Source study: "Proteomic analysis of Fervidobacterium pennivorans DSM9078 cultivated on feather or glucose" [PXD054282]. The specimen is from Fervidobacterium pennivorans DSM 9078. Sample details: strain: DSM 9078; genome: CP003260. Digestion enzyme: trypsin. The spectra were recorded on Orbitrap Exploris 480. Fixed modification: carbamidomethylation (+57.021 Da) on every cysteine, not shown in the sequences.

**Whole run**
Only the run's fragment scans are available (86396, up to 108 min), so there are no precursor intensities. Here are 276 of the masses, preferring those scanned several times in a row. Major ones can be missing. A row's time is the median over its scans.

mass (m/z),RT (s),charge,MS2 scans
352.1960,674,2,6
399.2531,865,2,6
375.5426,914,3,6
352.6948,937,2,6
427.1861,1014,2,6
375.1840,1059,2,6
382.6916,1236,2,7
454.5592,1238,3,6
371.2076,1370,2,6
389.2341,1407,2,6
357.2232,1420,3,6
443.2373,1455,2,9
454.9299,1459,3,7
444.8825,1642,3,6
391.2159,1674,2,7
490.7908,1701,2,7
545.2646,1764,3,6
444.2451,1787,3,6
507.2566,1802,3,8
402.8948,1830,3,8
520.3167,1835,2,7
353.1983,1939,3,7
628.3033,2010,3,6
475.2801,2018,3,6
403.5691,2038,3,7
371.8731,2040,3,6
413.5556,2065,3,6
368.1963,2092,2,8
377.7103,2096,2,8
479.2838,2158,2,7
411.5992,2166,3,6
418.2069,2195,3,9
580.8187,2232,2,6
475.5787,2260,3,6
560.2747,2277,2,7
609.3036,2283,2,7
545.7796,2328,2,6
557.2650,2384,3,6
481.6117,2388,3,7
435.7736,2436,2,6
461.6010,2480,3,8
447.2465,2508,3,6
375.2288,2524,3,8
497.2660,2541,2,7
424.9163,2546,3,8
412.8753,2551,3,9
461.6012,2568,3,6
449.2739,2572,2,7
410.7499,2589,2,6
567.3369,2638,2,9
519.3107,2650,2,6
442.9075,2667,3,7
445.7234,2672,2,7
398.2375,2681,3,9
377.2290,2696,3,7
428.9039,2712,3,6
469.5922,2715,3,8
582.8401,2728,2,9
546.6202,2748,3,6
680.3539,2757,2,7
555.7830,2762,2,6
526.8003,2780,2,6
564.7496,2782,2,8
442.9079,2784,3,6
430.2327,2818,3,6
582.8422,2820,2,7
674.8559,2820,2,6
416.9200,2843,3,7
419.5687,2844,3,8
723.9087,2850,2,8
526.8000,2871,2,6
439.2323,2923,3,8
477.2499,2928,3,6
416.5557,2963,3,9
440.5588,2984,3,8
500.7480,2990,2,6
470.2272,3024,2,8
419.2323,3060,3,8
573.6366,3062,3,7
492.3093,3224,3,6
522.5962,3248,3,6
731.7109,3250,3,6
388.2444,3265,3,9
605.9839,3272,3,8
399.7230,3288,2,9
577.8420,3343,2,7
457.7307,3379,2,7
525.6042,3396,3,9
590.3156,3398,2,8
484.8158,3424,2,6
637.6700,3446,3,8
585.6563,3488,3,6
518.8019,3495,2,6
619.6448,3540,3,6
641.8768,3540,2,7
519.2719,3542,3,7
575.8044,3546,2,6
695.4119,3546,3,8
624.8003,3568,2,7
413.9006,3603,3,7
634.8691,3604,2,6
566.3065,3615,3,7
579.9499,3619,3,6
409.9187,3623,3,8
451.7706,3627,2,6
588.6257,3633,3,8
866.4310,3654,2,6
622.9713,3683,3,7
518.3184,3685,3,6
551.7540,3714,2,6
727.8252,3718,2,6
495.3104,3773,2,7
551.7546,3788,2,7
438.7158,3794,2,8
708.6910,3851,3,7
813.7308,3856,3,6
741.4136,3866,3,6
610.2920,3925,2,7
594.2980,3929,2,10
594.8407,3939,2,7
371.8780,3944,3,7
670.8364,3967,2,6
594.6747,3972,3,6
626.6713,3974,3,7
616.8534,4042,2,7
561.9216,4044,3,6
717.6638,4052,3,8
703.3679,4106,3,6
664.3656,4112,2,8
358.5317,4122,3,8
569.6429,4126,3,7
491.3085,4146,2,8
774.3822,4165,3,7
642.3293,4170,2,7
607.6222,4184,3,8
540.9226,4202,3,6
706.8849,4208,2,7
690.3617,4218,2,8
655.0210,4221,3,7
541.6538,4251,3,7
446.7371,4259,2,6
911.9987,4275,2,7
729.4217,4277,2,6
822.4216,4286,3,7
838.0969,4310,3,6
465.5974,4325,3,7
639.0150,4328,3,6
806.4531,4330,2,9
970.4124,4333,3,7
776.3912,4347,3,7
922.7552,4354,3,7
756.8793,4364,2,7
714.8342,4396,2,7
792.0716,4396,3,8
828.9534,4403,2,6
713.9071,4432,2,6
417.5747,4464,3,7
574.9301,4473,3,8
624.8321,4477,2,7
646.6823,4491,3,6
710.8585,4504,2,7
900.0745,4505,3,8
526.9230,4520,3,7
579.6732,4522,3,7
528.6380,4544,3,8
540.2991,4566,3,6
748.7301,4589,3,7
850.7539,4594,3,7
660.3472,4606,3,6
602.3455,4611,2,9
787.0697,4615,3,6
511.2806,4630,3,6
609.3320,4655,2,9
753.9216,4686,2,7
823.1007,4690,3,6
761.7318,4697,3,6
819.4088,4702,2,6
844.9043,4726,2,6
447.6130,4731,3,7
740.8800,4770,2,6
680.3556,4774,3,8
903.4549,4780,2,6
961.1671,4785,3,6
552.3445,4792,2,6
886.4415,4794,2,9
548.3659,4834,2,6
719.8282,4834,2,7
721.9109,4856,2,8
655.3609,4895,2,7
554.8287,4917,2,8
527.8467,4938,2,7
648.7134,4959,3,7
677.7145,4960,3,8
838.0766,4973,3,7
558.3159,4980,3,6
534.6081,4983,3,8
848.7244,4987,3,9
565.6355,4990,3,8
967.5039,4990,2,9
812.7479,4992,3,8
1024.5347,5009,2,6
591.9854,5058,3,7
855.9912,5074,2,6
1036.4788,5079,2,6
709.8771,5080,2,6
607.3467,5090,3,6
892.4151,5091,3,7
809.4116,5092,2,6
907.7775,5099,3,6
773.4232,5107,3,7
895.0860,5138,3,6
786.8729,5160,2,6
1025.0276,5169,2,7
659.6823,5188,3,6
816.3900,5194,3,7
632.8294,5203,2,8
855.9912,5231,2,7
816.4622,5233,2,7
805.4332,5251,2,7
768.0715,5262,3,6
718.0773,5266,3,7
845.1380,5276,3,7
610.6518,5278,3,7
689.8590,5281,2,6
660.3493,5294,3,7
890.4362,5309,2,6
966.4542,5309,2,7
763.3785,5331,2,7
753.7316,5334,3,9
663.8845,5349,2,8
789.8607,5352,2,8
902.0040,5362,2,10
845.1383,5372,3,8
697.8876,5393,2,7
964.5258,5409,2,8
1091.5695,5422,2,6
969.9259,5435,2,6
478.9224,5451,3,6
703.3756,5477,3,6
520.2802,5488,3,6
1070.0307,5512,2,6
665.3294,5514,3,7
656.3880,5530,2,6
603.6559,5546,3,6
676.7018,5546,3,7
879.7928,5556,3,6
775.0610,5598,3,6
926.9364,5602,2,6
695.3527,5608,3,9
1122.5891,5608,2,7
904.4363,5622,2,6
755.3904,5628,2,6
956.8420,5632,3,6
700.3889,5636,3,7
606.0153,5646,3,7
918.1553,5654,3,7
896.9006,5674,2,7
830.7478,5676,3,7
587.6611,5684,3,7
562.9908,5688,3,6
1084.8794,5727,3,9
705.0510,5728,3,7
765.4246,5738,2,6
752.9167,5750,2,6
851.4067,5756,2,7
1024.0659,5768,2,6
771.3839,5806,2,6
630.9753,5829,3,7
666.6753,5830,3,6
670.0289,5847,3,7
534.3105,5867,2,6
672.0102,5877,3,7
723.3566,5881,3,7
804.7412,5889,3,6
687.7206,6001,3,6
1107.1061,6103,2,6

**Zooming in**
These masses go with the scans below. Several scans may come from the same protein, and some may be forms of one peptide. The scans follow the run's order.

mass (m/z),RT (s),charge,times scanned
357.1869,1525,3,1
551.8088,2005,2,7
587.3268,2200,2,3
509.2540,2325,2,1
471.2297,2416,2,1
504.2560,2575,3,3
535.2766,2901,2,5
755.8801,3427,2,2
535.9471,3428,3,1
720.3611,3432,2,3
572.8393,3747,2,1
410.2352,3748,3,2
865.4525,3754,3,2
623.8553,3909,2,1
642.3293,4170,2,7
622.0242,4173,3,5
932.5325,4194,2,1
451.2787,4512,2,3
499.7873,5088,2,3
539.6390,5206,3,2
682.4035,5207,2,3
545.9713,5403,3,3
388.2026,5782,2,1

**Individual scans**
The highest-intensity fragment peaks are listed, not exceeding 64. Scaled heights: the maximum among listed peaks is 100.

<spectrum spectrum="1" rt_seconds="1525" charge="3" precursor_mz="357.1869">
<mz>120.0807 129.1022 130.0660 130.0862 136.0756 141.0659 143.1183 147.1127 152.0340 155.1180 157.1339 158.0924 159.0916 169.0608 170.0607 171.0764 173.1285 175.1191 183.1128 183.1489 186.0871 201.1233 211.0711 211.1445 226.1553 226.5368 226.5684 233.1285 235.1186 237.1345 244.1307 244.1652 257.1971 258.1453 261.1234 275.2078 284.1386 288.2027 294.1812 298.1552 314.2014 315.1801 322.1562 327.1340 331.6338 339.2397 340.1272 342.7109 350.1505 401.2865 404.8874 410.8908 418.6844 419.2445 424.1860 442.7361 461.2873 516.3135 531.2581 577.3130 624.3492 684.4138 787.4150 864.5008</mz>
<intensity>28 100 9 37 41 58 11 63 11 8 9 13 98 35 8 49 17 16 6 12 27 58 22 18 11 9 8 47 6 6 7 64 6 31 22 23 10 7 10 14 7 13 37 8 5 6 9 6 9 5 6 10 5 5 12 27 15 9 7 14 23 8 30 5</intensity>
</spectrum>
First choice: ANPYYWKK
Est. probability: 99%
Next best: nothing close
From: ABC-type dipeptide transport system, periplasmic component (Ferpe_1837, H9UEE5)
Fragment annotation:
mz,ion
147.1127,y1
275.2078,y2
461.2873,y3
624.3492,y4
787.4150,y5
442.7361,y6 2+
186.0871,b2
129.1022,y1-H2O
130.0862,y1-NH3
257.1971,y2-H2O
169.0608,b2-NH3
158.0924,a2
424.1860,int(PYY)
136.0756,Imm-Y
159.0916,Imm-W

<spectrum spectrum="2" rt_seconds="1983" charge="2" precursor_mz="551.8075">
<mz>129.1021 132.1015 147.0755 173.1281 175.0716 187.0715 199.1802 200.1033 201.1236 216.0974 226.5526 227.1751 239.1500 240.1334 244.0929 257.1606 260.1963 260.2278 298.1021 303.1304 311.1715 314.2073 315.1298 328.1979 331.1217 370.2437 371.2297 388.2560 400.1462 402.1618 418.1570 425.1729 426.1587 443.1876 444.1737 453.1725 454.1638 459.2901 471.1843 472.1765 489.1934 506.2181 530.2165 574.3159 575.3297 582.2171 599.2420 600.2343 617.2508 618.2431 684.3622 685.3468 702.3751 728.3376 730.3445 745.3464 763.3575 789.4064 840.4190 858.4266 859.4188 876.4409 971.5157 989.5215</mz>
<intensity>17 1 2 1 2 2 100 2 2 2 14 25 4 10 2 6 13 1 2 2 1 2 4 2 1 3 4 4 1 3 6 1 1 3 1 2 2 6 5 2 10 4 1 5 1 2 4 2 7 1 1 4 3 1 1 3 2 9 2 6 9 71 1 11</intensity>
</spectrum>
First choice: IISSQDAQKL
Est. probability: 99%
Next best: nothing close
From: ABC-type dipeptide transport system, periplasmic component (Ferpe_1837, H9UEE5)
Fragment annotation:
mz,ion
132.1015,y1
260.1963,y2
388.2560,y3
459.2901,y4
574.3159,y5
702.3751,y6
789.4064,y7
876.4409,y8
989.5215,y9
227.1751,b2
314.2073,b3
971.5157,b9
370.2437,y3-H2O
371.2297,y3-NH3
684.3622,y6-H2O
685.3468,y6-NH3
858.4266,y8-H2O
859.4188,y8-NH3
199.1802,a2
147.0755,int(SS-CO)
173.1281,int(IS-CO)
175.0716,int(SS)
187.0715,int(DA)
200.1033,int(AQ)
201.1236,int(IS)
216.0974,int(SQ)
244.0929,int(QD)
257.1606,int(QK)
303.1304,int(SSQ)
315.1298,int(QDA)
328.1979,int(AQK)
331.1217,int(SQD)
402.1618,int(SQDA)
418.1570,int(SSQD)
443.1876,int(QDAQ)

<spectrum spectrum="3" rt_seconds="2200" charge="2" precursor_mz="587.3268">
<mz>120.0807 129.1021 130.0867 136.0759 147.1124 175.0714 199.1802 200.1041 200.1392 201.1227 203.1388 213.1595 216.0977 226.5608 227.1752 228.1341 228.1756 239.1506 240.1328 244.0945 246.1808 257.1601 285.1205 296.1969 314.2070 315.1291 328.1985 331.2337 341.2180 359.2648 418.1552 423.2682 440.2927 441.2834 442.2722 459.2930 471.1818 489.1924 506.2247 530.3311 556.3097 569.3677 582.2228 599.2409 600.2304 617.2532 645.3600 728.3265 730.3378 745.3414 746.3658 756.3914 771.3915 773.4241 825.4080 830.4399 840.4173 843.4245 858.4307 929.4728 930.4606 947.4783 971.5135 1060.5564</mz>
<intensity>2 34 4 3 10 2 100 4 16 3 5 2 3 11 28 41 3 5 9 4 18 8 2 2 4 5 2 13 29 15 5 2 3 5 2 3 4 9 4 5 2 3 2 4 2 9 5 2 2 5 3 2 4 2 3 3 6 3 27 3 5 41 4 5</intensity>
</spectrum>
Compared with scan 2, this peptide measures about 71.04 Da heavier. Recurring here: that scan's b2, b3 and b9. Shifted by that mass: scan 2's y1 to 203.1388 (y2 here), y2 to 331.2337 (y3 here), y3 to 459.2930 (y4 here), y4 to 530.3311 (y5 here), y5 to 645.3600 (y6 here).
First choice: IISSQDAQKLA
Est. probability: 99%
Next best: nothing close
From: ABC-type dipeptide transport system, periplasmic component (Ferpe_1837, H9UEE5)
Fragment annotation:
mz,ion
203.1388,y2
331.2337,y3
459.2930,y4
530.3311,y5
645.3600,y6
947.4783,y9
1060.5564,y10
227.1752,b2
314.2070,b3
843.4245,b8
971.5135,b9
441.2834,y4-H2O
756.3914,y7-NH3
929.4728,y9-H2O
930.4606,y9-NH3
296.1969,b3-H2O
825.4080,b8-H2O
199.1802,a2
175.0714,int(SS)
200.1041,int(AQ)
201.1227,int(IS)
216.0977,int(SQ)
244.0945,int(QD)
257.1601,int(QK)
315.1291,int(QDA)
328.1985,int(AQK)
418.1552,int(SSQD)

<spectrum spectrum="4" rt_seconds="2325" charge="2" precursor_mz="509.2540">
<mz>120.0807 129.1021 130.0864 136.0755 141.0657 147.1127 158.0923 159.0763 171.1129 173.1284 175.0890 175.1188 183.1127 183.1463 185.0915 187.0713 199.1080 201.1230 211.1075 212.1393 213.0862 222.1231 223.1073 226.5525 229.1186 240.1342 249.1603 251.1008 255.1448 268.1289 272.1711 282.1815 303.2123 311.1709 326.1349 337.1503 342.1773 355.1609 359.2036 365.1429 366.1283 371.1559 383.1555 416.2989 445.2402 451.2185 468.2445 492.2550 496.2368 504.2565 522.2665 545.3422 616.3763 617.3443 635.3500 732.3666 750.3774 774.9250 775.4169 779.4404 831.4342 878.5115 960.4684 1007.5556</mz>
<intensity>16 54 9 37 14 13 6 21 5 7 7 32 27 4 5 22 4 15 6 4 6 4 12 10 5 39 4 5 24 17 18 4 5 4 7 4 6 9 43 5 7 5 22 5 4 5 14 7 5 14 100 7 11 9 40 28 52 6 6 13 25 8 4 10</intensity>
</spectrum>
First choice: GEVD[Dehydrated]IYSPR
Est. probability: 45%
Next best: nothing close
From: ABC-type dipeptide transport system, periplasmic component (Ferpe_1837, H9UEE5), if the peptide is right
Fragment annotation:
mz,ion
175.1188,y1
272.1711,y2
359.2036,y3
522.2665,y4
635.3500,y5
732.3666,y6
831.4342,y7
960.4684,y8
187.0713,b2
383.1555,b4
496.2368,b5
158.0923,y1-NH3
255.1448,y2-NH3
342.1773,y3-NH3
504.2565,y4-H2O
617.3443,y5-H2O
268.1289,b3-H2O
365.1429,b4-H2O
159.0763,a2
355.1609,a4
468.2445,a5
183.1127,int(D[Dehydrated]I-CO)
185.0915,int(SP)
201.1230,int(EV-CO)
211.1075,int(D[Dehydrated]I)
223.1073,int(YS-CO)
229.1186,int(EV)
251.1008,int(YS)
326.1349,int(EVD[Dehydrated])
136.0755,Imm-Y

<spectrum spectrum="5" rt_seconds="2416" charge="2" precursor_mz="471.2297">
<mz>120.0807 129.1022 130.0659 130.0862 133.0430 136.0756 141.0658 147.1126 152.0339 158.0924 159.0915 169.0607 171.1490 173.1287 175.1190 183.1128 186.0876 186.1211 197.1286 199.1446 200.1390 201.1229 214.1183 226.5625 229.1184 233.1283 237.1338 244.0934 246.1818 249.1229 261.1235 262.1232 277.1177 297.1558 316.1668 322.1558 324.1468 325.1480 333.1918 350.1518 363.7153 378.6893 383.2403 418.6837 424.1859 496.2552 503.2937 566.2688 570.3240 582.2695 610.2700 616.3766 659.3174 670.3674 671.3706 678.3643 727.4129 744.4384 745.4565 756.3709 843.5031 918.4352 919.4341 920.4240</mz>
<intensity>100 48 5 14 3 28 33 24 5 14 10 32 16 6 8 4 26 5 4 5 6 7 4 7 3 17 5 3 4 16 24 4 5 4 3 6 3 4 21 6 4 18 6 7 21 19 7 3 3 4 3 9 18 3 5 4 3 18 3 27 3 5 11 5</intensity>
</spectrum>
Compared with scan 1, the neutral mass is about 128.09 Da lighter. The peaks in common include that scan's b2 and y1. Moved by the same mass, divided by the ion's charge: that scan's y3 to 333.1918 (y2 here), y4 to 496.2552 (y3 here), y5 to 659.3174 (y4 here), y6 2+ to 378.6893 (y5 2+ here).
First choice: ANPYYWK
Est. probability: 99%
Next best: nothing close
From: ABC-type dipeptide transport system, periplasmic component (Ferpe_1837, H9UEE5)
Fragment annotation:
mz,ion
147.1126,y1
333.1918,y2
496.2552,y3
659.3174,y4
756.3709,y5
378.6893,y5 2+
186.0876,b2
129.1022,y1-H2O
130.0862,y1-NH3
316.1668,y2-NH3
169.0607,b2-NH3
158.0924,a2
424.1859,int(PYY)
610.2700,int(PYYW)
136.0756,Imm-Y
159.0915,Imm-W

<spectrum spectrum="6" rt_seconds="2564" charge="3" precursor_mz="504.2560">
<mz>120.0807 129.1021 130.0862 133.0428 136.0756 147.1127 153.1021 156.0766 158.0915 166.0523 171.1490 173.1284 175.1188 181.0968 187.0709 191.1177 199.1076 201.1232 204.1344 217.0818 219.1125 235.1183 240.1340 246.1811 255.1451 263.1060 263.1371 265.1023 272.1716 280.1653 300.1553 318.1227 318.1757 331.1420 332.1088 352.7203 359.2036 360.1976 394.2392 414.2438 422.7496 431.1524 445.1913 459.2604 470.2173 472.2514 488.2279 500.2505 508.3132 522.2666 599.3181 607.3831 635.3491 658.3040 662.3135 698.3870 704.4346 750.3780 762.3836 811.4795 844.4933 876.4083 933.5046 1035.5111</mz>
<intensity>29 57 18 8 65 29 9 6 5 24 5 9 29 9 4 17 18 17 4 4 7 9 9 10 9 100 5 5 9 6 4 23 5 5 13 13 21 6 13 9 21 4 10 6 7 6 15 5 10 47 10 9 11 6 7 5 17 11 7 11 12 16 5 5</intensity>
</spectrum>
First choice: AFEKGEVDIYSPR
Est. probability: 99%
Next best: nothing close
From: ABC-type dipeptide transport system, periplasmic component (Ferpe_1837, H9UEE5)
Fragment annotation:
mz,ion
175.1188,y1
272.1716,y2
359.2036,y3
522.2666,y4
635.3491,y5
318.1757,y5 2+
750.3780,y6
1035.5111,y9
219.1125,b2
662.3135,b6
876.4083,b8
158.0915,y1-NH3
255.1451,y2-NH3
191.1177,a2
120.0807,Imm-F
136.0756,Imm-Y

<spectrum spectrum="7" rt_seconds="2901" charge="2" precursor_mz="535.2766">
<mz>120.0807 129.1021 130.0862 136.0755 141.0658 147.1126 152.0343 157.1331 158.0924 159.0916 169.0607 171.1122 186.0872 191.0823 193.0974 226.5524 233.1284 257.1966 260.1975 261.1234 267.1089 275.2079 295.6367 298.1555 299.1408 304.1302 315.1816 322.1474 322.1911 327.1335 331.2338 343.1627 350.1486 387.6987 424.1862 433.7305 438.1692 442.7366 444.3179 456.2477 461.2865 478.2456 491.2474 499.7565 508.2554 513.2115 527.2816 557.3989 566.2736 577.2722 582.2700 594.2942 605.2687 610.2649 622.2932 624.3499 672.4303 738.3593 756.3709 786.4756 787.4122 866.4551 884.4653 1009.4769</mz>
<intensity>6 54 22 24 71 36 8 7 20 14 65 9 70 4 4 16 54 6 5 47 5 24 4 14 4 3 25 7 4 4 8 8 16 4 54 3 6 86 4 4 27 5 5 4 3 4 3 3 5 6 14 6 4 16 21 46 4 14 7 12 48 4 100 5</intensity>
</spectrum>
The same neutral mass as scan 1, at another charge, but 23 min later. Shared peaks include scan 1's b2, y1, y2, y3, y4, y5 and y6 2+.
First choice: ANPYYWKK
Est. probability: 99%
Next best: nothing close
From: ABC-type dipeptide transport system, periplasmic component (Ferpe_1837, H9UEE5)
Fragment annotation:
mz,ion
147.1126,y1
275.2079,y2
461.2865,y3
624.3499,y4
787.4122,y5
884.4653,y6
442.7366,y6 2+
499.7565,y7 2+
186.0872,b2
129.1021,y1-H2O
130.0862,y1-NH3
257.1966,y2-H2O
491.2474,y7-NH3 2+
169.0607,b2-NH3
158.0924,a2
233.1284,int(PY-CO)
261.1234,int(PY)
299.1408,int(YY-CO)
315.1816,int(WK)
327.1335,int(YY)
350.1486,int(YW)
424.1862,int(PYY)
478.2456,int(YWK)
513.2115,int(YYW)
610.2649,int(PYYW)
738.3593,int(PYYWK)
136.0755,Imm-Y
159.0916,Imm-W

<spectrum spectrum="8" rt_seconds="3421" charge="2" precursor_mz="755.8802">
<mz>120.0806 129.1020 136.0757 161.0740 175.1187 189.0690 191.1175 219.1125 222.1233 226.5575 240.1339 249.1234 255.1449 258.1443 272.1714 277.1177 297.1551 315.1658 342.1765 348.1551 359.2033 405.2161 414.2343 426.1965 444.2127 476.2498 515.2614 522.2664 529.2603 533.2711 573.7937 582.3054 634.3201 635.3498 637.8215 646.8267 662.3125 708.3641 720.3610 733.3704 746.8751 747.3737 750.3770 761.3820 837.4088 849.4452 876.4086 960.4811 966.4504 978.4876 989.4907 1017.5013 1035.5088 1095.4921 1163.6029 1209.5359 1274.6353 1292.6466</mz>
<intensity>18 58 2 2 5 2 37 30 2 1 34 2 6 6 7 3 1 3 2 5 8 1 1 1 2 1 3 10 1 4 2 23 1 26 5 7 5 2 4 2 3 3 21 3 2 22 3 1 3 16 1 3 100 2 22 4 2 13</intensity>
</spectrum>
Same neutral mass as scan 6, at another charge, but 14 min later. Shared peaks include that scan's b8, y1, y2, y3, y4, y5, y6 and y9.
First choice: AFEKGEVDIYSPR
Est. probability: 99%
Next best: nothing close
From: ABC-type dipeptide transport system, periplasmic component (Ferpe_1837, H9UEE5)
Fragment annotation:
mz,ion
175.1187,y1
272.1714,y2
359.2033,y3
522.2664,y4
635.3498,y5
750.3770,y6
849.4452,y7
978.4876,y8
1035.5088,y9
1163.6029,y10
582.3054,y10 2+
1292.6466,y11
646.8267,y11 2+
720.3610,y12 2+
219.1125,b2
348.1551,b3
476.2498,b4
533.2711,b5
662.3125,b6
761.3820,b7
876.4086,b8
989.4907,b9
255.1449,y2-NH3
342.1765,y3-NH3
960.4811,y8-H2O
1017.5013,y9-H2O
573.7937,y10-NH3 2+
1274.6353,y11-H2O
637.8215,y11-H2O 2+
515.2614,b5-H2O
191.1175,a2
634.3201,a6
746.8751,p-H2O 2+
240.1339,int(EK-H2O)
249.1234,int(FE-CO)
258.1443,int(EK)
277.1177,int(FE)
297.1551,int(EKG-H2O)
315.1658,int(EKG)
414.2343,int(KGEV)
120.0806,Imm-F
136.0757,Imm-Y
747.3737,p-H2O 2+ 13C

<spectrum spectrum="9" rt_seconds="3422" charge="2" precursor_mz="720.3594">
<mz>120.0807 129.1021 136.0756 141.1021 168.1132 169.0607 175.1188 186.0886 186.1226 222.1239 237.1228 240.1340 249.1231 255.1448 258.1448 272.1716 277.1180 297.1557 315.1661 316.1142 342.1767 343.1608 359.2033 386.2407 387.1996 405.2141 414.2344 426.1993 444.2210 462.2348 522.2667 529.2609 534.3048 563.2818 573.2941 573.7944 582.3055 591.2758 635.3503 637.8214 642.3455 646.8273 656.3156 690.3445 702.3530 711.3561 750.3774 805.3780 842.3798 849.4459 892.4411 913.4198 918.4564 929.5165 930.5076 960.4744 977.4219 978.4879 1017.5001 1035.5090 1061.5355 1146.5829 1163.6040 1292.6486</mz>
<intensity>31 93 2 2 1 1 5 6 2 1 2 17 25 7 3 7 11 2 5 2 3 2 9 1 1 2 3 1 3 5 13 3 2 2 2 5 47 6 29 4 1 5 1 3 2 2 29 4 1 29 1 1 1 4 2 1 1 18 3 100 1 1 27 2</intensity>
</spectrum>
Against scan 8, the neutral mass is about 71.04 Da lighter. Shared peaks include scan 8's y6, y7, y8, y9, y10, y10 2+, y11 and y11 2+. Shifted by that mass: that scan's b3 to 277.1180 (b2 here), b4 to 405.2141 (b3 here), b5 to 462.2348 (b4 here), b6 to 591.2758 (b5 here), b7 to 690.3445 (b6 here).
First choice: FEKGEVDIYSPR
Est. probability: 99%
Next best: nothing close
From: ABC-type dipeptide transport system, periplasmic component (Ferpe_1837, H9UEE5)
Fragment annotation:
mz,ion
175.1188,y1
272.1716,y2
359.2033,y3
522.2667,y4
635.3503,y5
750.3774,y6
849.4459,y7
978.4879,y8
1035.5090,y9
1163.6040,y10
582.3055,y10 2+
1292.6486,y11
646.8273,y11 2+
277.1180,b2
405.2141,b3
462.2348,b4
591.2758,b5
690.3445,b6
805.3780,b7
918.4564,b8
255.1448,y2-NH3
342.1767,y3-NH3
960.4744,y8-H2O
1017.5001,y9-H2O
1146.5829,y10-NH3
573.7944,y10-NH3 2+
637.8214,y11-H2O 2+
387.1996,b3-H2O
444.2210,b4-H2O
249.1231,a2
563.2818,a5
711.3561,p-H2O 2+
186.1226,int(KG)
240.1340,int(EK-H2O)
258.1448,int(EK)
297.1557,int(EKG-H2O)
315.1661,int(EKG)
414.2344,int(KGEV)
120.0807,Imm-F
136.0756,Imm-Y

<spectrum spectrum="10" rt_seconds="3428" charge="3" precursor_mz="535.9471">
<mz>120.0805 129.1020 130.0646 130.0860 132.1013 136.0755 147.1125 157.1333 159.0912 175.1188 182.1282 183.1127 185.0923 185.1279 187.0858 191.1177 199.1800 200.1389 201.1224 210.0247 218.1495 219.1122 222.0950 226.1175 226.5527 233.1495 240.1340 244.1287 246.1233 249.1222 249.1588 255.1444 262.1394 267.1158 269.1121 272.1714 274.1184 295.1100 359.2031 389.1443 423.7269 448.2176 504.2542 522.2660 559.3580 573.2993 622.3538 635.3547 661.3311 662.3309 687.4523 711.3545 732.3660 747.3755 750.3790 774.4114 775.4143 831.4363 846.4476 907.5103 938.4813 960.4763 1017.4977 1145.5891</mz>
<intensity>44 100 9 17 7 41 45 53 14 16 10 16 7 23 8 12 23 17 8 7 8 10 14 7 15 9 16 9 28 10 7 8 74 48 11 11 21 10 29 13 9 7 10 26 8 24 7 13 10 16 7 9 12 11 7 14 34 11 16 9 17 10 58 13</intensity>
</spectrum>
Relative to scan 6, this peptide measures about 95.07 Da heavier. Shared peaks include that scan's y1, y2, y3, y4 and y5.
First choice: LAFEKGEVD[Dehydrated]IYSPR
Est. probability: 80%
Next best: LAFEKGE[Dehydrated]VDIYSPR, 5%
From: ABC-type dipeptide transport system, periplasmic component (Ferpe_1837, H9UEE5)
Fragment annotation, taking the likeliest candidate:
mz,ion
175.1188,y1
272.1714,y2
359.2031,y3
522.2660,y4
635.3547,y5
732.3660,y6
831.4363,y7
960.4763,y8
1017.4977,y9
1145.5891,y10
573.2993,y10 2+
711.3545,y12 2+
185.1279,b2
255.1444,y2-NH3
504.2542,y4-H2O
157.1333,a2
120.0805,Imm-F
136.0755,Imm-Y

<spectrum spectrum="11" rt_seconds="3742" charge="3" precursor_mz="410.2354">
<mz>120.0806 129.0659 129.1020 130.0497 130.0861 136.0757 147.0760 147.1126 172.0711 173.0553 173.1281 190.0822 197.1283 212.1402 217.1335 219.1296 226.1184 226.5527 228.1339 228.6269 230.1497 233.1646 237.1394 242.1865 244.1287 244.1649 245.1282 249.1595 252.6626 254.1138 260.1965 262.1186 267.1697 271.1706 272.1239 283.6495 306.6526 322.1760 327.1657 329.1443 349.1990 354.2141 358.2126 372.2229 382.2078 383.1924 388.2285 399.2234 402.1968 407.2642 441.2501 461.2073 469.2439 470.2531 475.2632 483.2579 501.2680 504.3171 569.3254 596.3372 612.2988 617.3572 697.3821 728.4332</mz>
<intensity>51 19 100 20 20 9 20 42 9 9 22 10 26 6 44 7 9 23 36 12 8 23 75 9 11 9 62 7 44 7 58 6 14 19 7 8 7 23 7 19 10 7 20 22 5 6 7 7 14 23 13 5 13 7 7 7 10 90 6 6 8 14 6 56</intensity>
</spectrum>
First choice: TKDGVQ[Ammonia-loss]LPFLK
Est. probability: 75%
Next best: nothing close
From: ABC-type dipeptide transport system, periplasmic component (Ferpe_1837, H9UEE5), if the peptide is right
Fragment annotation:
mz,ion
147.1126,y1
260.1965,y2
407.2642,y3
504.3171,y4
252.6626,y4 2+
728.4332,y6
230.1497,b2
402.1968,b4
501.2680,b5
612.2988,b6
306.6526,b6 2+
129.1020,y1-H2O
130.0861,y1-NH3
242.1865,y2-H2O
212.1402,b2-H2O
327.1657,b3-H2O
483.2579,b5-H2O
272.1239,int(DGV)
322.1760,int(Q[Ammonia-loss]LP)
358.2126,int(LPF)
469.2439,int(Q[Ammonia-loss]LPF)
120.0806,Imm-F

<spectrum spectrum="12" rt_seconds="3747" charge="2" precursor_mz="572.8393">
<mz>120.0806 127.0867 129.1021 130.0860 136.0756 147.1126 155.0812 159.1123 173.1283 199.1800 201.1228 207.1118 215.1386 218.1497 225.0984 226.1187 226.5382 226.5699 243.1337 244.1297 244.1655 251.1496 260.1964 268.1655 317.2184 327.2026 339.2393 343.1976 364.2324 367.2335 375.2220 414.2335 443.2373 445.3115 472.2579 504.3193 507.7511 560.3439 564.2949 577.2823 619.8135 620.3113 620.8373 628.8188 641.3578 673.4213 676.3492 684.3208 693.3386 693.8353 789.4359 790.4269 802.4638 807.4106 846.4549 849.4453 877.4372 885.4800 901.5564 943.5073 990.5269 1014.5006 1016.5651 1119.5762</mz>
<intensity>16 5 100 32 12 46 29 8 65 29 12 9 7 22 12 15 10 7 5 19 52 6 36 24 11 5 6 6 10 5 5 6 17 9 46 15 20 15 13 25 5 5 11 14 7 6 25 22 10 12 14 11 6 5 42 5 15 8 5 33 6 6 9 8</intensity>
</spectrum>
First choice: KDGVQLPFLK
Est. probability: 98%
Next best: nothing close
From: ABC-type dipeptide transport system, periplasmic component (Ferpe_1837, H9UEE5)
Fragment annotation:
mz,ion
147.1126,y1
260.1964,y2
504.3193,y4
901.5564,y8
1016.5651,y9
244.1297,b2
641.3578,b6
885.4800,b8
443.2373,b8 2+
129.1021,y1-H2O
130.0860,y1-NH3
226.1187,b2-H2O
120.0806,Imm-F

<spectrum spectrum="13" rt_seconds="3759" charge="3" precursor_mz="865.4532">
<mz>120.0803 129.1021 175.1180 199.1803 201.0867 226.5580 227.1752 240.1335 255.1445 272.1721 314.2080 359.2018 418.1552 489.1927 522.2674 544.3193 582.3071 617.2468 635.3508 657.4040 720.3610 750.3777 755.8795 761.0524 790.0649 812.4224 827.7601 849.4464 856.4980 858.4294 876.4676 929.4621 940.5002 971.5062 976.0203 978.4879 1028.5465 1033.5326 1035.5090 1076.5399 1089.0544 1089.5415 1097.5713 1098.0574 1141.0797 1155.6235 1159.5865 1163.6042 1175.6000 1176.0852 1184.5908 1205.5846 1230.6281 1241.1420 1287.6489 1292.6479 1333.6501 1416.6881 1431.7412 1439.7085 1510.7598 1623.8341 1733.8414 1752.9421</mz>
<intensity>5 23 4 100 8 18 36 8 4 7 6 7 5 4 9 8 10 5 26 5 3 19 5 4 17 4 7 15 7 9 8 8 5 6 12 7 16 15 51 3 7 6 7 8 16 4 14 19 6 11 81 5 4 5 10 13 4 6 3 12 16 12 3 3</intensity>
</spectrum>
Compared with scan 6, this peptide measures about 1083.59 Da heavier. The peaks in common include scan 6's y1, y2, y3, y4, y5, y6 and y9.
First choice: IISSQDAQKLAFEKGEVDIYSPR
Est. probability: 99%
Next best: nothing close
From: ABC-type dipeptide transport system, periplasmic component (Ferpe_1837, H9UEE5)
Fragment annotation:
mz,ion
175.1180,y1
272.1721,y2
359.2018,y3
522.2674,y4
635.3508,y5
750.3777,y6
849.4464,y7
978.4879,y8
1035.5090,y9
1163.6042,y10
582.3071,y10 2+
1292.6479,y11
1439.7085,y12
720.3610,y12 2+
1510.7598,y13
755.8795,y13 2+
1623.8341,y14
812.4224,y14 2+
876.4676,y15 2+
940.5002,y16 2+
976.0203,y17 2+
1033.5326,y18 2+
1097.5713,y19 2+
1141.0797,y20 2+
761.0524,y20 3+
1184.5908,y21 2+
790.0649,y21 3+
1241.1420,y22 2+
827.7601,y22 3+
227.1752,b2
314.2080,b3
971.5062,b9
1155.6235,b11
1431.7412,b13
255.1445,y2-NH3
1089.0544,y19-NH3 2+
1175.6000,y21-H2O 2+
1176.0852,y21-NH3 2+
199.1803,a2
418.1552,int(SSQD)
120.0803,Imm-F
Probably co-isolated: AEIEGAMGDAQIGLQAR/2 at m/z 865.43, with b2 201.0867, y5 544.3193, y6 657.4040, y8 856.4980, y10 1028.5465, y11 1159.5865, y12 1230.6281, y13 1287.6489, y14 1416.6881

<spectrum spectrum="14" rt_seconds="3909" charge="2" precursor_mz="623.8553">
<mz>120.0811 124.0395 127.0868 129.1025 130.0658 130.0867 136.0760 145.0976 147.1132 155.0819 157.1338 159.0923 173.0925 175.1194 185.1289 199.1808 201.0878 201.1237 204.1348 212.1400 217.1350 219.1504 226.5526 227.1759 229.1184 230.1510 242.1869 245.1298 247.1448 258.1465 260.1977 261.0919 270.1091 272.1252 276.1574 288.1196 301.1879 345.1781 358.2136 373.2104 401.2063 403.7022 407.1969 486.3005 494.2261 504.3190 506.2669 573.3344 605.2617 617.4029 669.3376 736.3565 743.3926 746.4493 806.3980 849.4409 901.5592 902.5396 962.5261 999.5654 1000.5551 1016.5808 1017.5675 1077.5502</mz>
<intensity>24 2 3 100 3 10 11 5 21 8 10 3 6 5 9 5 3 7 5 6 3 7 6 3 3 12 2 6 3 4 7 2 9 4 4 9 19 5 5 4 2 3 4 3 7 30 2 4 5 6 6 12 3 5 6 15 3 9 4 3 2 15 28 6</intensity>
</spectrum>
Relative to scan 12, the neutral mass is about 102.03 Da heavier. Shared peaks include that scan's y1, y2 and y4. Moved by the same mass: that scan's b6 to 743.3926 (b7 here).
First choice: TKDGVQ[Deamidated]LPFLK
Est. probability: 99%
Next best: nothing close
From: ABC-type dipeptide transport system, periplasmic component (Ferpe_1837, H9UEE5)
Fragment annotation:
mz,ion
147.1132,y1
260.1977,y2
504.3190,y4
617.4029,y5
746.4493,y6
902.5396,y8
1017.5675,y9
573.3344,y10 2+
230.1510,b2
345.1781,b3
743.3926,b7
129.1025,y1-H2O
130.0867,y1-NH3
242.1869,y2-H2O
999.5654,y9-H2O
212.1400,b2-H2O
272.1252,int(DGV)
358.2136,int(LPF)
120.0811,Imm-F

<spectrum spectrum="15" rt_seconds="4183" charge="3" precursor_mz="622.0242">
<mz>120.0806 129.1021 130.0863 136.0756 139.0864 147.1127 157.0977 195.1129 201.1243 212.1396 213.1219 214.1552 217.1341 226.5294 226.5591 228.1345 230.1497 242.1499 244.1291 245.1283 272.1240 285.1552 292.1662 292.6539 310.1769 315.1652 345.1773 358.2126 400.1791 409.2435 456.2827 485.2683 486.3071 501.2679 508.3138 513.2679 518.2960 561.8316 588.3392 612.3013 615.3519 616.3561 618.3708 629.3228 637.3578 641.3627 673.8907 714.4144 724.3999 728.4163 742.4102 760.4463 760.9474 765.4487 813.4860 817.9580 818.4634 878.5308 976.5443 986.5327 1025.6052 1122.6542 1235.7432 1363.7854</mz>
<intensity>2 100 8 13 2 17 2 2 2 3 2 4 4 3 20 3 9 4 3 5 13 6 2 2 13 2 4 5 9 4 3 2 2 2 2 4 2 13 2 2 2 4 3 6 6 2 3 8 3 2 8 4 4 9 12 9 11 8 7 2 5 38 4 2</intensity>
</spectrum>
Against scan 14, the neutral mass is about 617.35 Da heavier. The peaks in common include that scan's b2, b3 and y1. Moved by the same mass: that scan's y6 to 1363.7854 (y11 here).
First choice: TKDGVQLPFLKEVVYK
Est. probability: 99%
Next best: nothing close
From: ABC-type dipeptide transport system, periplasmic component (Ferpe_1837, H9UEE5)
Fragment annotation:
mz,ion
147.1127,y1
310.1769,y2
409.2435,y3
508.3138,y4
637.3578,y5
765.4487,y6
878.5308,y7
1025.6052,y8
1122.6542,y9
561.8316,y9 2+
1235.7432,y10
618.3708,y10 2+
1363.7854,y11
760.4463,y13 2+
817.9580,y14 2+
588.3392,y15 3+
230.1497,b2
345.1773,b3
501.2679,b5
629.3228,b6
315.1652,b6 2+
742.4102,b7
986.5327,b9
728.4163,b13 2+
129.1021,y1-H2O
130.0863,y1-NH3
292.1662,y2-H2O
673.8907,y11-NH3 2+
212.1396,b2-H2O
213.1219,b2-NH3
612.3013,b6-NH3
724.3999,b7-H2O
714.4144,a7
616.3561,p-NH3 3+
157.0977,int(GV)
214.1552,int(QL-CO)
217.1341,int(PF-CO)
228.1345,int(VQ)
242.1499,int(QL)
244.1291,int(KD)
245.1283,int(PF)
272.1240,int(DGV)
285.1552,int(GVQ)
358.2126,int(LPF)
400.1791,int(DGVQ)
456.2827,int(KEVV)
486.3071,int(PFLK)
518.2960,int(FLKE)
615.3519,int(PFLKE)
120.0806,Imm-F
136.0756,Imm-Y
760.9474,y13 2+ 13C
818.4634,y14 2+ 13C

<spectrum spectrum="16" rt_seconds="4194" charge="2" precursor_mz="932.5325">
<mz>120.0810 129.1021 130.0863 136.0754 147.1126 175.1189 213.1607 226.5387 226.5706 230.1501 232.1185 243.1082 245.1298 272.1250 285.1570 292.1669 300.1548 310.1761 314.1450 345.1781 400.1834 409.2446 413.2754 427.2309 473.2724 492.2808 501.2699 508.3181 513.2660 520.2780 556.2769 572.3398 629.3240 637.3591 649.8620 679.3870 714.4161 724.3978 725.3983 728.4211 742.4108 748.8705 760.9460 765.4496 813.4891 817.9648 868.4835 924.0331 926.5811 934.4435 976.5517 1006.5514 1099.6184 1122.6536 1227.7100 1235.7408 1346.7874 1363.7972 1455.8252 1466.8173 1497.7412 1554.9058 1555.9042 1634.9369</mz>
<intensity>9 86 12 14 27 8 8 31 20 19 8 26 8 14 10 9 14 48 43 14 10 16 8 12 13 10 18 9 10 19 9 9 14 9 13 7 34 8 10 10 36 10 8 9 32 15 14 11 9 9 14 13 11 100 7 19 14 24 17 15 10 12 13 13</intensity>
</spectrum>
The same neutral mass as scan 15, in a different charge state and at about the same time. Shared peaks include scan 15's y3, y4, y5, y6, y9, y10, y11 and y14 2+.
First choice: TKDGVQLPFLKEVVYK
Est. probability: 99%
Next best: nothing close
From: ABC-type dipeptide transport system, periplasmic component (Ferpe_1837, H9UEE5)
Fragment annotation:
mz,ion
147.1126,y1
310.1761,y2
409.2446,y3
508.3181,y4
637.3591,y5
765.4496,y6
1122.6536,y9
1235.7408,y10
1363.7972,y11
1634.9369,y14
817.9648,y14 2+
230.1501,b2
345.1781,b3
501.2699,b5
629.3240,b6
742.4108,b7
1099.6184,b10
1227.7100,b11
1455.8252,b13
728.4211,b13 2+
1554.9058,b14
129.1021,y1-H2O
130.0863,y1-NH3
292.1669,y2-H2O
1346.7874,y11-NH3
724.3978,b7-H2O
473.2724,a5
714.4161,a7
924.0331,p-NH3 2+
245.1298,int(PF)
272.1250,int(DGV)
285.1570,int(GVQ)
400.1834,int(DGVQ)
120.0810,Imm-F
136.0754,Imm-Y
1555.9042,b14 13C

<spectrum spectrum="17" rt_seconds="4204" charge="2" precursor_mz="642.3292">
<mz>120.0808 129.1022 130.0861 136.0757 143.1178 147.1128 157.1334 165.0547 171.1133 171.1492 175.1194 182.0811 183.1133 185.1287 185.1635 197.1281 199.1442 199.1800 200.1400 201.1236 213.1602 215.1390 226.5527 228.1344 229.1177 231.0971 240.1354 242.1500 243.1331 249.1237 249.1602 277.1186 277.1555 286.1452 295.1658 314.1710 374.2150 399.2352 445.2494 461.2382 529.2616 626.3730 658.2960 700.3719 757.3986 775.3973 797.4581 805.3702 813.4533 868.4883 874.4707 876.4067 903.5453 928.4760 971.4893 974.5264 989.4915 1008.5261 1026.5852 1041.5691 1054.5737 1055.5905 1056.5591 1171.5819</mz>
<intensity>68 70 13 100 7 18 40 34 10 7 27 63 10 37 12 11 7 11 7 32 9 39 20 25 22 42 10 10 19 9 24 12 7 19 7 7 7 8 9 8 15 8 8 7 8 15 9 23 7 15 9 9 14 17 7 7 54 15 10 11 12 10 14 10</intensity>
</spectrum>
First choice: LAFEKGEVDIY
Est. probability: 99%
Next best: nothing close
From: ABC-type dipeptide transport system, periplasmic component (Ferpe_1837, H9UEE5)
Fragment annotation:
mz,ion
182.0811,y1
295.1658,y2
185.1287,b2
461.2382,b4
775.3973,b7
874.4707,b8
989.4915,b9
277.1555,y2-H2O
971.4893,b9-H2O
157.1334,a2
120.0808,Imm-F
136.0757,Imm-Y

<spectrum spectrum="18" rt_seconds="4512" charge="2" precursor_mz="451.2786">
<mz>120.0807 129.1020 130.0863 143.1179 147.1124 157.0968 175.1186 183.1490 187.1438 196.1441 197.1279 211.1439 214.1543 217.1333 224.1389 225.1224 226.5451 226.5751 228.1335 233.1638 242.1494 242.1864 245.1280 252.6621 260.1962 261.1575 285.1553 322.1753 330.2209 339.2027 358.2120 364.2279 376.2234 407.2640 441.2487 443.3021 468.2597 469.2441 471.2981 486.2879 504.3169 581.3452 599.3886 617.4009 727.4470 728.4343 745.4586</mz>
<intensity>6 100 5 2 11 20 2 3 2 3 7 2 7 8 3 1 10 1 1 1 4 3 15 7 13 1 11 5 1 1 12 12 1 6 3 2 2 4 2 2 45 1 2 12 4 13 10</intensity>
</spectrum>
Relative to scan 12, this peptide measures about 243.12 Da lighter. The peaks in common include scan 12's y1, y2 and y4.
First choice: GVQLPFLK
Est. probability: 99%
Next best: nothing close
From: ABC-type dipeptide transport system, periplasmic component (Ferpe_1837, H9UEE5)
Fragment annotation:
mz,ion
147.1124,y1
260.1962,y2
407.2640,y3
504.3169,y4
252.6621,y4 2+
617.4009,y5
745.4586,y6
157.0968,b2
285.1553,b3
130.0863,y1-NH3
242.1864,y2-H2O
728.4343,y6-NH3
129.1020,a2
183.1490,int(LP-CO)
211.1439,int(LP)
214.1543,int(QL-CO)
217.1333,int(PF-CO)
228.1335,int(VQ)
233.1638,int(FL-CO)
242.1494,int(QL)
245.1280,int(PF)
261.1575,int(FL)
339.2027,int(QLP)
358.2120,int(LPF)
471.2981,int(LPFL)
120.0807,Imm-F

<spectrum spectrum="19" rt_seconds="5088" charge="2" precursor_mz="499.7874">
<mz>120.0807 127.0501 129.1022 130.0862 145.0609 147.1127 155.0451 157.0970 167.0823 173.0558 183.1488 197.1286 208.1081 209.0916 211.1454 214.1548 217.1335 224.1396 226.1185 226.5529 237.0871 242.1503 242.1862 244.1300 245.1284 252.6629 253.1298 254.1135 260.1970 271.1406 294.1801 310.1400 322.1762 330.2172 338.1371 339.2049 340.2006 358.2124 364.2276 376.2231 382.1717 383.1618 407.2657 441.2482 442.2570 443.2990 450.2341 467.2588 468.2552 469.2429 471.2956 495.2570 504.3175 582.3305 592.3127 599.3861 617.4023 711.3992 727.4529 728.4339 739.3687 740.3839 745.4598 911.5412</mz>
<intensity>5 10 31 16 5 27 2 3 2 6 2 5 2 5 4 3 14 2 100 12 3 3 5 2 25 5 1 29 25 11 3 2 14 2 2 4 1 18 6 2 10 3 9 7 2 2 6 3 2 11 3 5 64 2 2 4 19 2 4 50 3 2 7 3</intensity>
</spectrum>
First choice: no confident match

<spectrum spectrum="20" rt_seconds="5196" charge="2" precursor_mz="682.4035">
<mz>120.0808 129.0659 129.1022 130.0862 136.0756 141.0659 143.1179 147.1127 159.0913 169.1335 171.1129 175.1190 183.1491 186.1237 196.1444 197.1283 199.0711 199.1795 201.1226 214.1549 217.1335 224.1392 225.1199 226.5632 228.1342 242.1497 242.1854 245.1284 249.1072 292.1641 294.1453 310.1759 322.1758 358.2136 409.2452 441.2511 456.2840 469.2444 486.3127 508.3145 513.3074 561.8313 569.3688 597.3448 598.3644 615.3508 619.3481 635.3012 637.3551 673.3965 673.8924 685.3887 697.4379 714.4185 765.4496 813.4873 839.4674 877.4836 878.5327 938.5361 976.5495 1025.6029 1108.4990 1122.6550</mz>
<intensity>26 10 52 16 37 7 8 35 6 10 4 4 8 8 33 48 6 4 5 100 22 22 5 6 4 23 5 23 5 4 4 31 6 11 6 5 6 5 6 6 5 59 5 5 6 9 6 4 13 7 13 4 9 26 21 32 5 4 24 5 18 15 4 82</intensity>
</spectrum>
Against scan 16, this peptide measures about 500.26 Da lighter. Shared peaks include that scan's y1, y2, y3, y4, y5, y6 and y9. Moved by the same mass: scan 16's b7 to 242.1497 (b2 here).
First choice: QLPFLKEVVYK
Est. probability: 99%
Next best: nothing close
From: ABC-type dipeptide transport system, periplasmic component (Ferpe_1837, H9UEE5)
Fragment annotation:
mz,ion
147.1127,y1
310.1759,y2
409.2452,y3
508.3145,y4
637.3551,y5
765.4496,y6
878.5327,y7
1025.6029,y8
513.3074,y8 2+
1122.6550,y9
561.8313,y9 2+
242.1497,b2
129.1022,y1-H2O
130.0862,y1-NH3
292.1641,y2-H2O
619.3481,y5-H2O
224.1392,b2-H2O
322.1758,b3-NH3
469.2444,b4-NH3
839.4674,b7-NH3
938.5361,b8-NH3
214.1549,a2
673.3965,p-H2O 2+
673.8924,p-NH3 2+
217.1335,int(PF-CO)
242.1854,int(LK)
245.1284,int(PF)
358.2136,int(LPF)
456.2840,int(KEVV)
615.3508,int(PFLKE)
714.4185,int(PFLKEV)
120.0808,Imm-F
136.0756,Imm-Y

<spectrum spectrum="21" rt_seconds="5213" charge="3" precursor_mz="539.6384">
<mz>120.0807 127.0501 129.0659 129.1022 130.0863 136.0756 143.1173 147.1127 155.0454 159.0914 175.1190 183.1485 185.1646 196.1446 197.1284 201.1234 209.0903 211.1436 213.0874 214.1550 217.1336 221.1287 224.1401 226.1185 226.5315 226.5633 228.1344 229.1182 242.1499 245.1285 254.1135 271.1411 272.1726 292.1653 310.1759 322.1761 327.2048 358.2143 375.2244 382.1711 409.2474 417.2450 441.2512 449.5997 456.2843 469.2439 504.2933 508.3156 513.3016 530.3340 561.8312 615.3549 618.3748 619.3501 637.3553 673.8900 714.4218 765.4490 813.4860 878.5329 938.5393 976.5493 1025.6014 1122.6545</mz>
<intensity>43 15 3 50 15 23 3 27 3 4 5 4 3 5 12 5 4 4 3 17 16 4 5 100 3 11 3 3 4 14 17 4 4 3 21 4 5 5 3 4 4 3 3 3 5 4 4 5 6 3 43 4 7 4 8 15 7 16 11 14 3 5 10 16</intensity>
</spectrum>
Compared with scan 16, the neutral mass is about 247.16 Da lighter. Shared peaks include scan 16's y1, y2, y3, y4, y5, y6 and y9. Shifted by that mass: that scan's b5 to 254.1135 (b3 here), b6 to 382.1711 (b4 here).
First choice: D[Dehydrated]GVQLPFLKEVVYK
Est. probability: 85%
Next best: nothing close
From: ABC-type dipeptide transport system, periplasmic component (Ferpe_1837, H9UEE5)
Fragment annotation:
mz,ion
147.1127,y1
310.1759,y2
409.2474,y3
508.3156,y4
637.3553,y5
765.4490,y6
878.5329,y7
1025.6014,y8
513.3016,y8 2+
1122.6545,y9
561.8312,y9 2+
618.3748,y10 2+
155.0454,b2
254.1135,b3
382.1711,b4
129.1022,y1-H2O
130.0863,y1-NH3
292.1653,y2-H2O
619.3501,y5-H2O
673.8900,y11-NH3 2+
127.0501,a2
226.1185,a3
183.1485,int(LP-CO)
201.1234,int(EV-CO)
211.1436,int(LP)
214.1550,int(QL-CO)
217.1336,int(PF-CO)
228.1344,int(VQ)
229.1182,int(EV)
242.1499,int(QL)
245.1285,int(PF)
358.2143,int(LPF)
456.2843,int(KEVV)
714.4218,int(PFLKEV)
120.0807,Imm-F
136.0756,Imm-Y

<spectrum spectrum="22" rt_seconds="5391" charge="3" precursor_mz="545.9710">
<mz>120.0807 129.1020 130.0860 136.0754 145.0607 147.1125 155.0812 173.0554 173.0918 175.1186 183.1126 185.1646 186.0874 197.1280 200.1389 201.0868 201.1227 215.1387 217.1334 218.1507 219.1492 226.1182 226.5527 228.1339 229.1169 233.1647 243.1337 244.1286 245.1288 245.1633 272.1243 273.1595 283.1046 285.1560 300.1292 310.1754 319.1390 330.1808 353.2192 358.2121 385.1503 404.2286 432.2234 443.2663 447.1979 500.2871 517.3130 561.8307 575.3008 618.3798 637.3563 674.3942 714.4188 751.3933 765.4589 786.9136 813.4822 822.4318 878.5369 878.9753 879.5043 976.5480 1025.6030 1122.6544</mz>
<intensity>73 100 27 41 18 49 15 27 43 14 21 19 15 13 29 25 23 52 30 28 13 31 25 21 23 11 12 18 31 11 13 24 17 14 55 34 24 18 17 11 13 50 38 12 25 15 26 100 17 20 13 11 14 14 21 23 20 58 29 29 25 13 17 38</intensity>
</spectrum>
Compared with scan 21, this peptide measures about 19.00 Da heavier. The peaks in common include scan 21's y2, y5, y6, y7, y8, y9, y9 2+ and y10 2+.
First choice: DGVQ[Deamidated]LPFLKEVVYK
Est. probability: 98%
Next best: nothing close
From: ABC-type dipeptide transport system, periplasmic component (Ferpe_1837, H9UEE5)
Fragment annotation:
mz,ion
147.1125,y1
310.1754,y2
637.3563,y5
765.4589,y6
878.5369,y7
1025.6030,y8
1122.6544,y9
561.8307,y9 2+
618.3798,y10 2+
173.0554,b2
272.1243,b3
500.2871,b9 2+
129.1020,y1-H2O
130.0860,y1-NH3
145.0607,a2
244.1286,a3
358.2121,int(LPF)
714.4188,int(PFLKEV)
120.0807,Imm-F
136.0754,Imm-Y

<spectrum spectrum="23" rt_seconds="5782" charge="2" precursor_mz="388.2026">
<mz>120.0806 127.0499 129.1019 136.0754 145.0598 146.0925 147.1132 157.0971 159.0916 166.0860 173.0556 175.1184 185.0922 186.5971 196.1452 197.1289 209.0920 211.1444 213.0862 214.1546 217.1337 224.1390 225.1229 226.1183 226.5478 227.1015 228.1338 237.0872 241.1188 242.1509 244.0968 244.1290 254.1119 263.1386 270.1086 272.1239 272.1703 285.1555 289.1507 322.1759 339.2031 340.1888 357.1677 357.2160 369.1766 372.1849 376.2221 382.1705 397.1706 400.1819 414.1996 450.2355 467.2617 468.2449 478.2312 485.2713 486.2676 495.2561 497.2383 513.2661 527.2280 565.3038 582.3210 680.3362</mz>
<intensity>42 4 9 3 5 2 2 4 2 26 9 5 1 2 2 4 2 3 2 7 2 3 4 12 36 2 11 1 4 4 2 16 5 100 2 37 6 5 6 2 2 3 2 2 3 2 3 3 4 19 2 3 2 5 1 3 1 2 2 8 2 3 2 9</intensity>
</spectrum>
First choice: DGVQLPF
Est. probability: 95%
Next best: nothing close
From: ABC-type dipeptide transport system, periplasmic component (Ferpe_1837, H9UEE5)
Fragment annotation:
mz,ion
166.0860,y1
263.1386,y2
376.2221,y3
173.0556,b2
272.1239,b3
400.1819,b4
513.2661,b5
486.2676,y4-H2O
254.1119,b3-H2O
382.1705,b4-H2O
495.2561,b5-H2O
145.0598,a2
244.1290,a3
372.1849,a4
485.2713,a5
129.1019,int(GV-CO)
157.0971,int(GV)
211.1444,int(LP)
214.1546,int(QL-CO)
228.1338,int(VQ)
242.1509,int(QL)
285.1555,int(GVQ)
339.2031,int(QLP)
120.0806,Imm-F

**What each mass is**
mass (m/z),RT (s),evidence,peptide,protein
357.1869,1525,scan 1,ANPYYWKK,"ABC-type dipeptide transport system, periplasmic component (H9UEE5)"
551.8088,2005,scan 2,IISSQDAQKL,"ABC-type dipeptide transport system, periplasmic component (H9UEE5)"
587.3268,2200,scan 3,IISSQDAQKLA,"ABC-type dipeptide transport system, periplasmic component (H9UEE5)"
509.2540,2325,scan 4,GEVD[Dehydrated]IYSPR (only a guess),"ABC-type dipeptide transport system, periplasmic component (H9UEE5), if the peptide is right"
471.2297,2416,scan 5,ANPYYWK,"ABC-type dipeptide transport system, periplasmic component (H9UEE5)"
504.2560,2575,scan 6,AFEKGEVDIYSPR,"ABC-type dipeptide transport system, periplasmic component (H9UEE5)"
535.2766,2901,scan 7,ANPYYWKK,"ABC-type dipeptide transport system, periplasmic component (H9UEE5)"
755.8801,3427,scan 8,AFEKGEVDIYSPR,"ABC-type dipeptide transport system, periplasmic component (H9UEE5)"
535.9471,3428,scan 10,LAFEKGEVD[Dehydrated]IYSPR (site uncertain),"ABC-type dipeptide transport system, periplasmic component (H9UEE5)"
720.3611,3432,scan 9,FEKGEVDIYSPR,"ABC-type dipeptide transport system, periplasmic component (H9UEE5)"
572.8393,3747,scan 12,KDGVQLPFLK,"ABC-type dipeptide transport system, periplasmic component (H9UEE5)"
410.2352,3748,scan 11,TKDGVQ[Ammonia-loss]LPFLK (uncertain),"ABC-type dipeptide transport system, periplasmic component (H9UEE5), if the peptide is right"
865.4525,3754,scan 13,IISSQDAQKLAFEKGEVDIYSPR,"ABC-type dipeptide transport system, periplasmic component (H9UEE5)"
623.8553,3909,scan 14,TKDGVQ[Deamidated]LPFLK,"ABC-type dipeptide transport system, periplasmic component (H9UEE5)"
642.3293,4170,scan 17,LAFEKGEVDIY,"ABC-type dipeptide transport system, periplasmic component (H9UEE5)"
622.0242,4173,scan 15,TKDGVQLPFLKEVVYK,"ABC-type dipeptide transport system, periplasmic component (H9UEE5)"
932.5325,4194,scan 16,TKDGVQLPFLKEVVYK,"ABC-type dipeptide transport system, periplasmic component (H9UEE5)"
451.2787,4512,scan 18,GVQLPFLK,"ABC-type dipeptide transport system, periplasmic component (H9UEE5)"
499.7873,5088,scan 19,not assigned,-
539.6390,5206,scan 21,D[Dehydrated]GVQLPFLKEVVYK,"ABC-type dipeptide transport system, periplasmic component (H9UEE5)"
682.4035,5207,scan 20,QLPFLKEVVYK,"ABC-type dipeptide transport system, periplasmic component (H9UEE5)"
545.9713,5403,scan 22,DGVQ[Deamidated]LPFLKEVVYK,"ABC-type dipeptide transport system, periplasmic component (H9UEE5)"
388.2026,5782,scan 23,DGVQLPF,"ABC-type dipeptide transport system, periplasmic component (H9UEE5)"

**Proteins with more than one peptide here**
- Scans 1, 2, 3, 5, 6, 7, 8, 9, 10, 12, 13, 14, 15, 16, 17, 18, 20, 21, 22 and 23: 16 peptides of ABC-type dipeptide transport system, periplasmic component (Ferpe_1837, H9UEE5). These scans cover residues 230-276 of its 577 residues. Scans 4 and 11 may belong here too.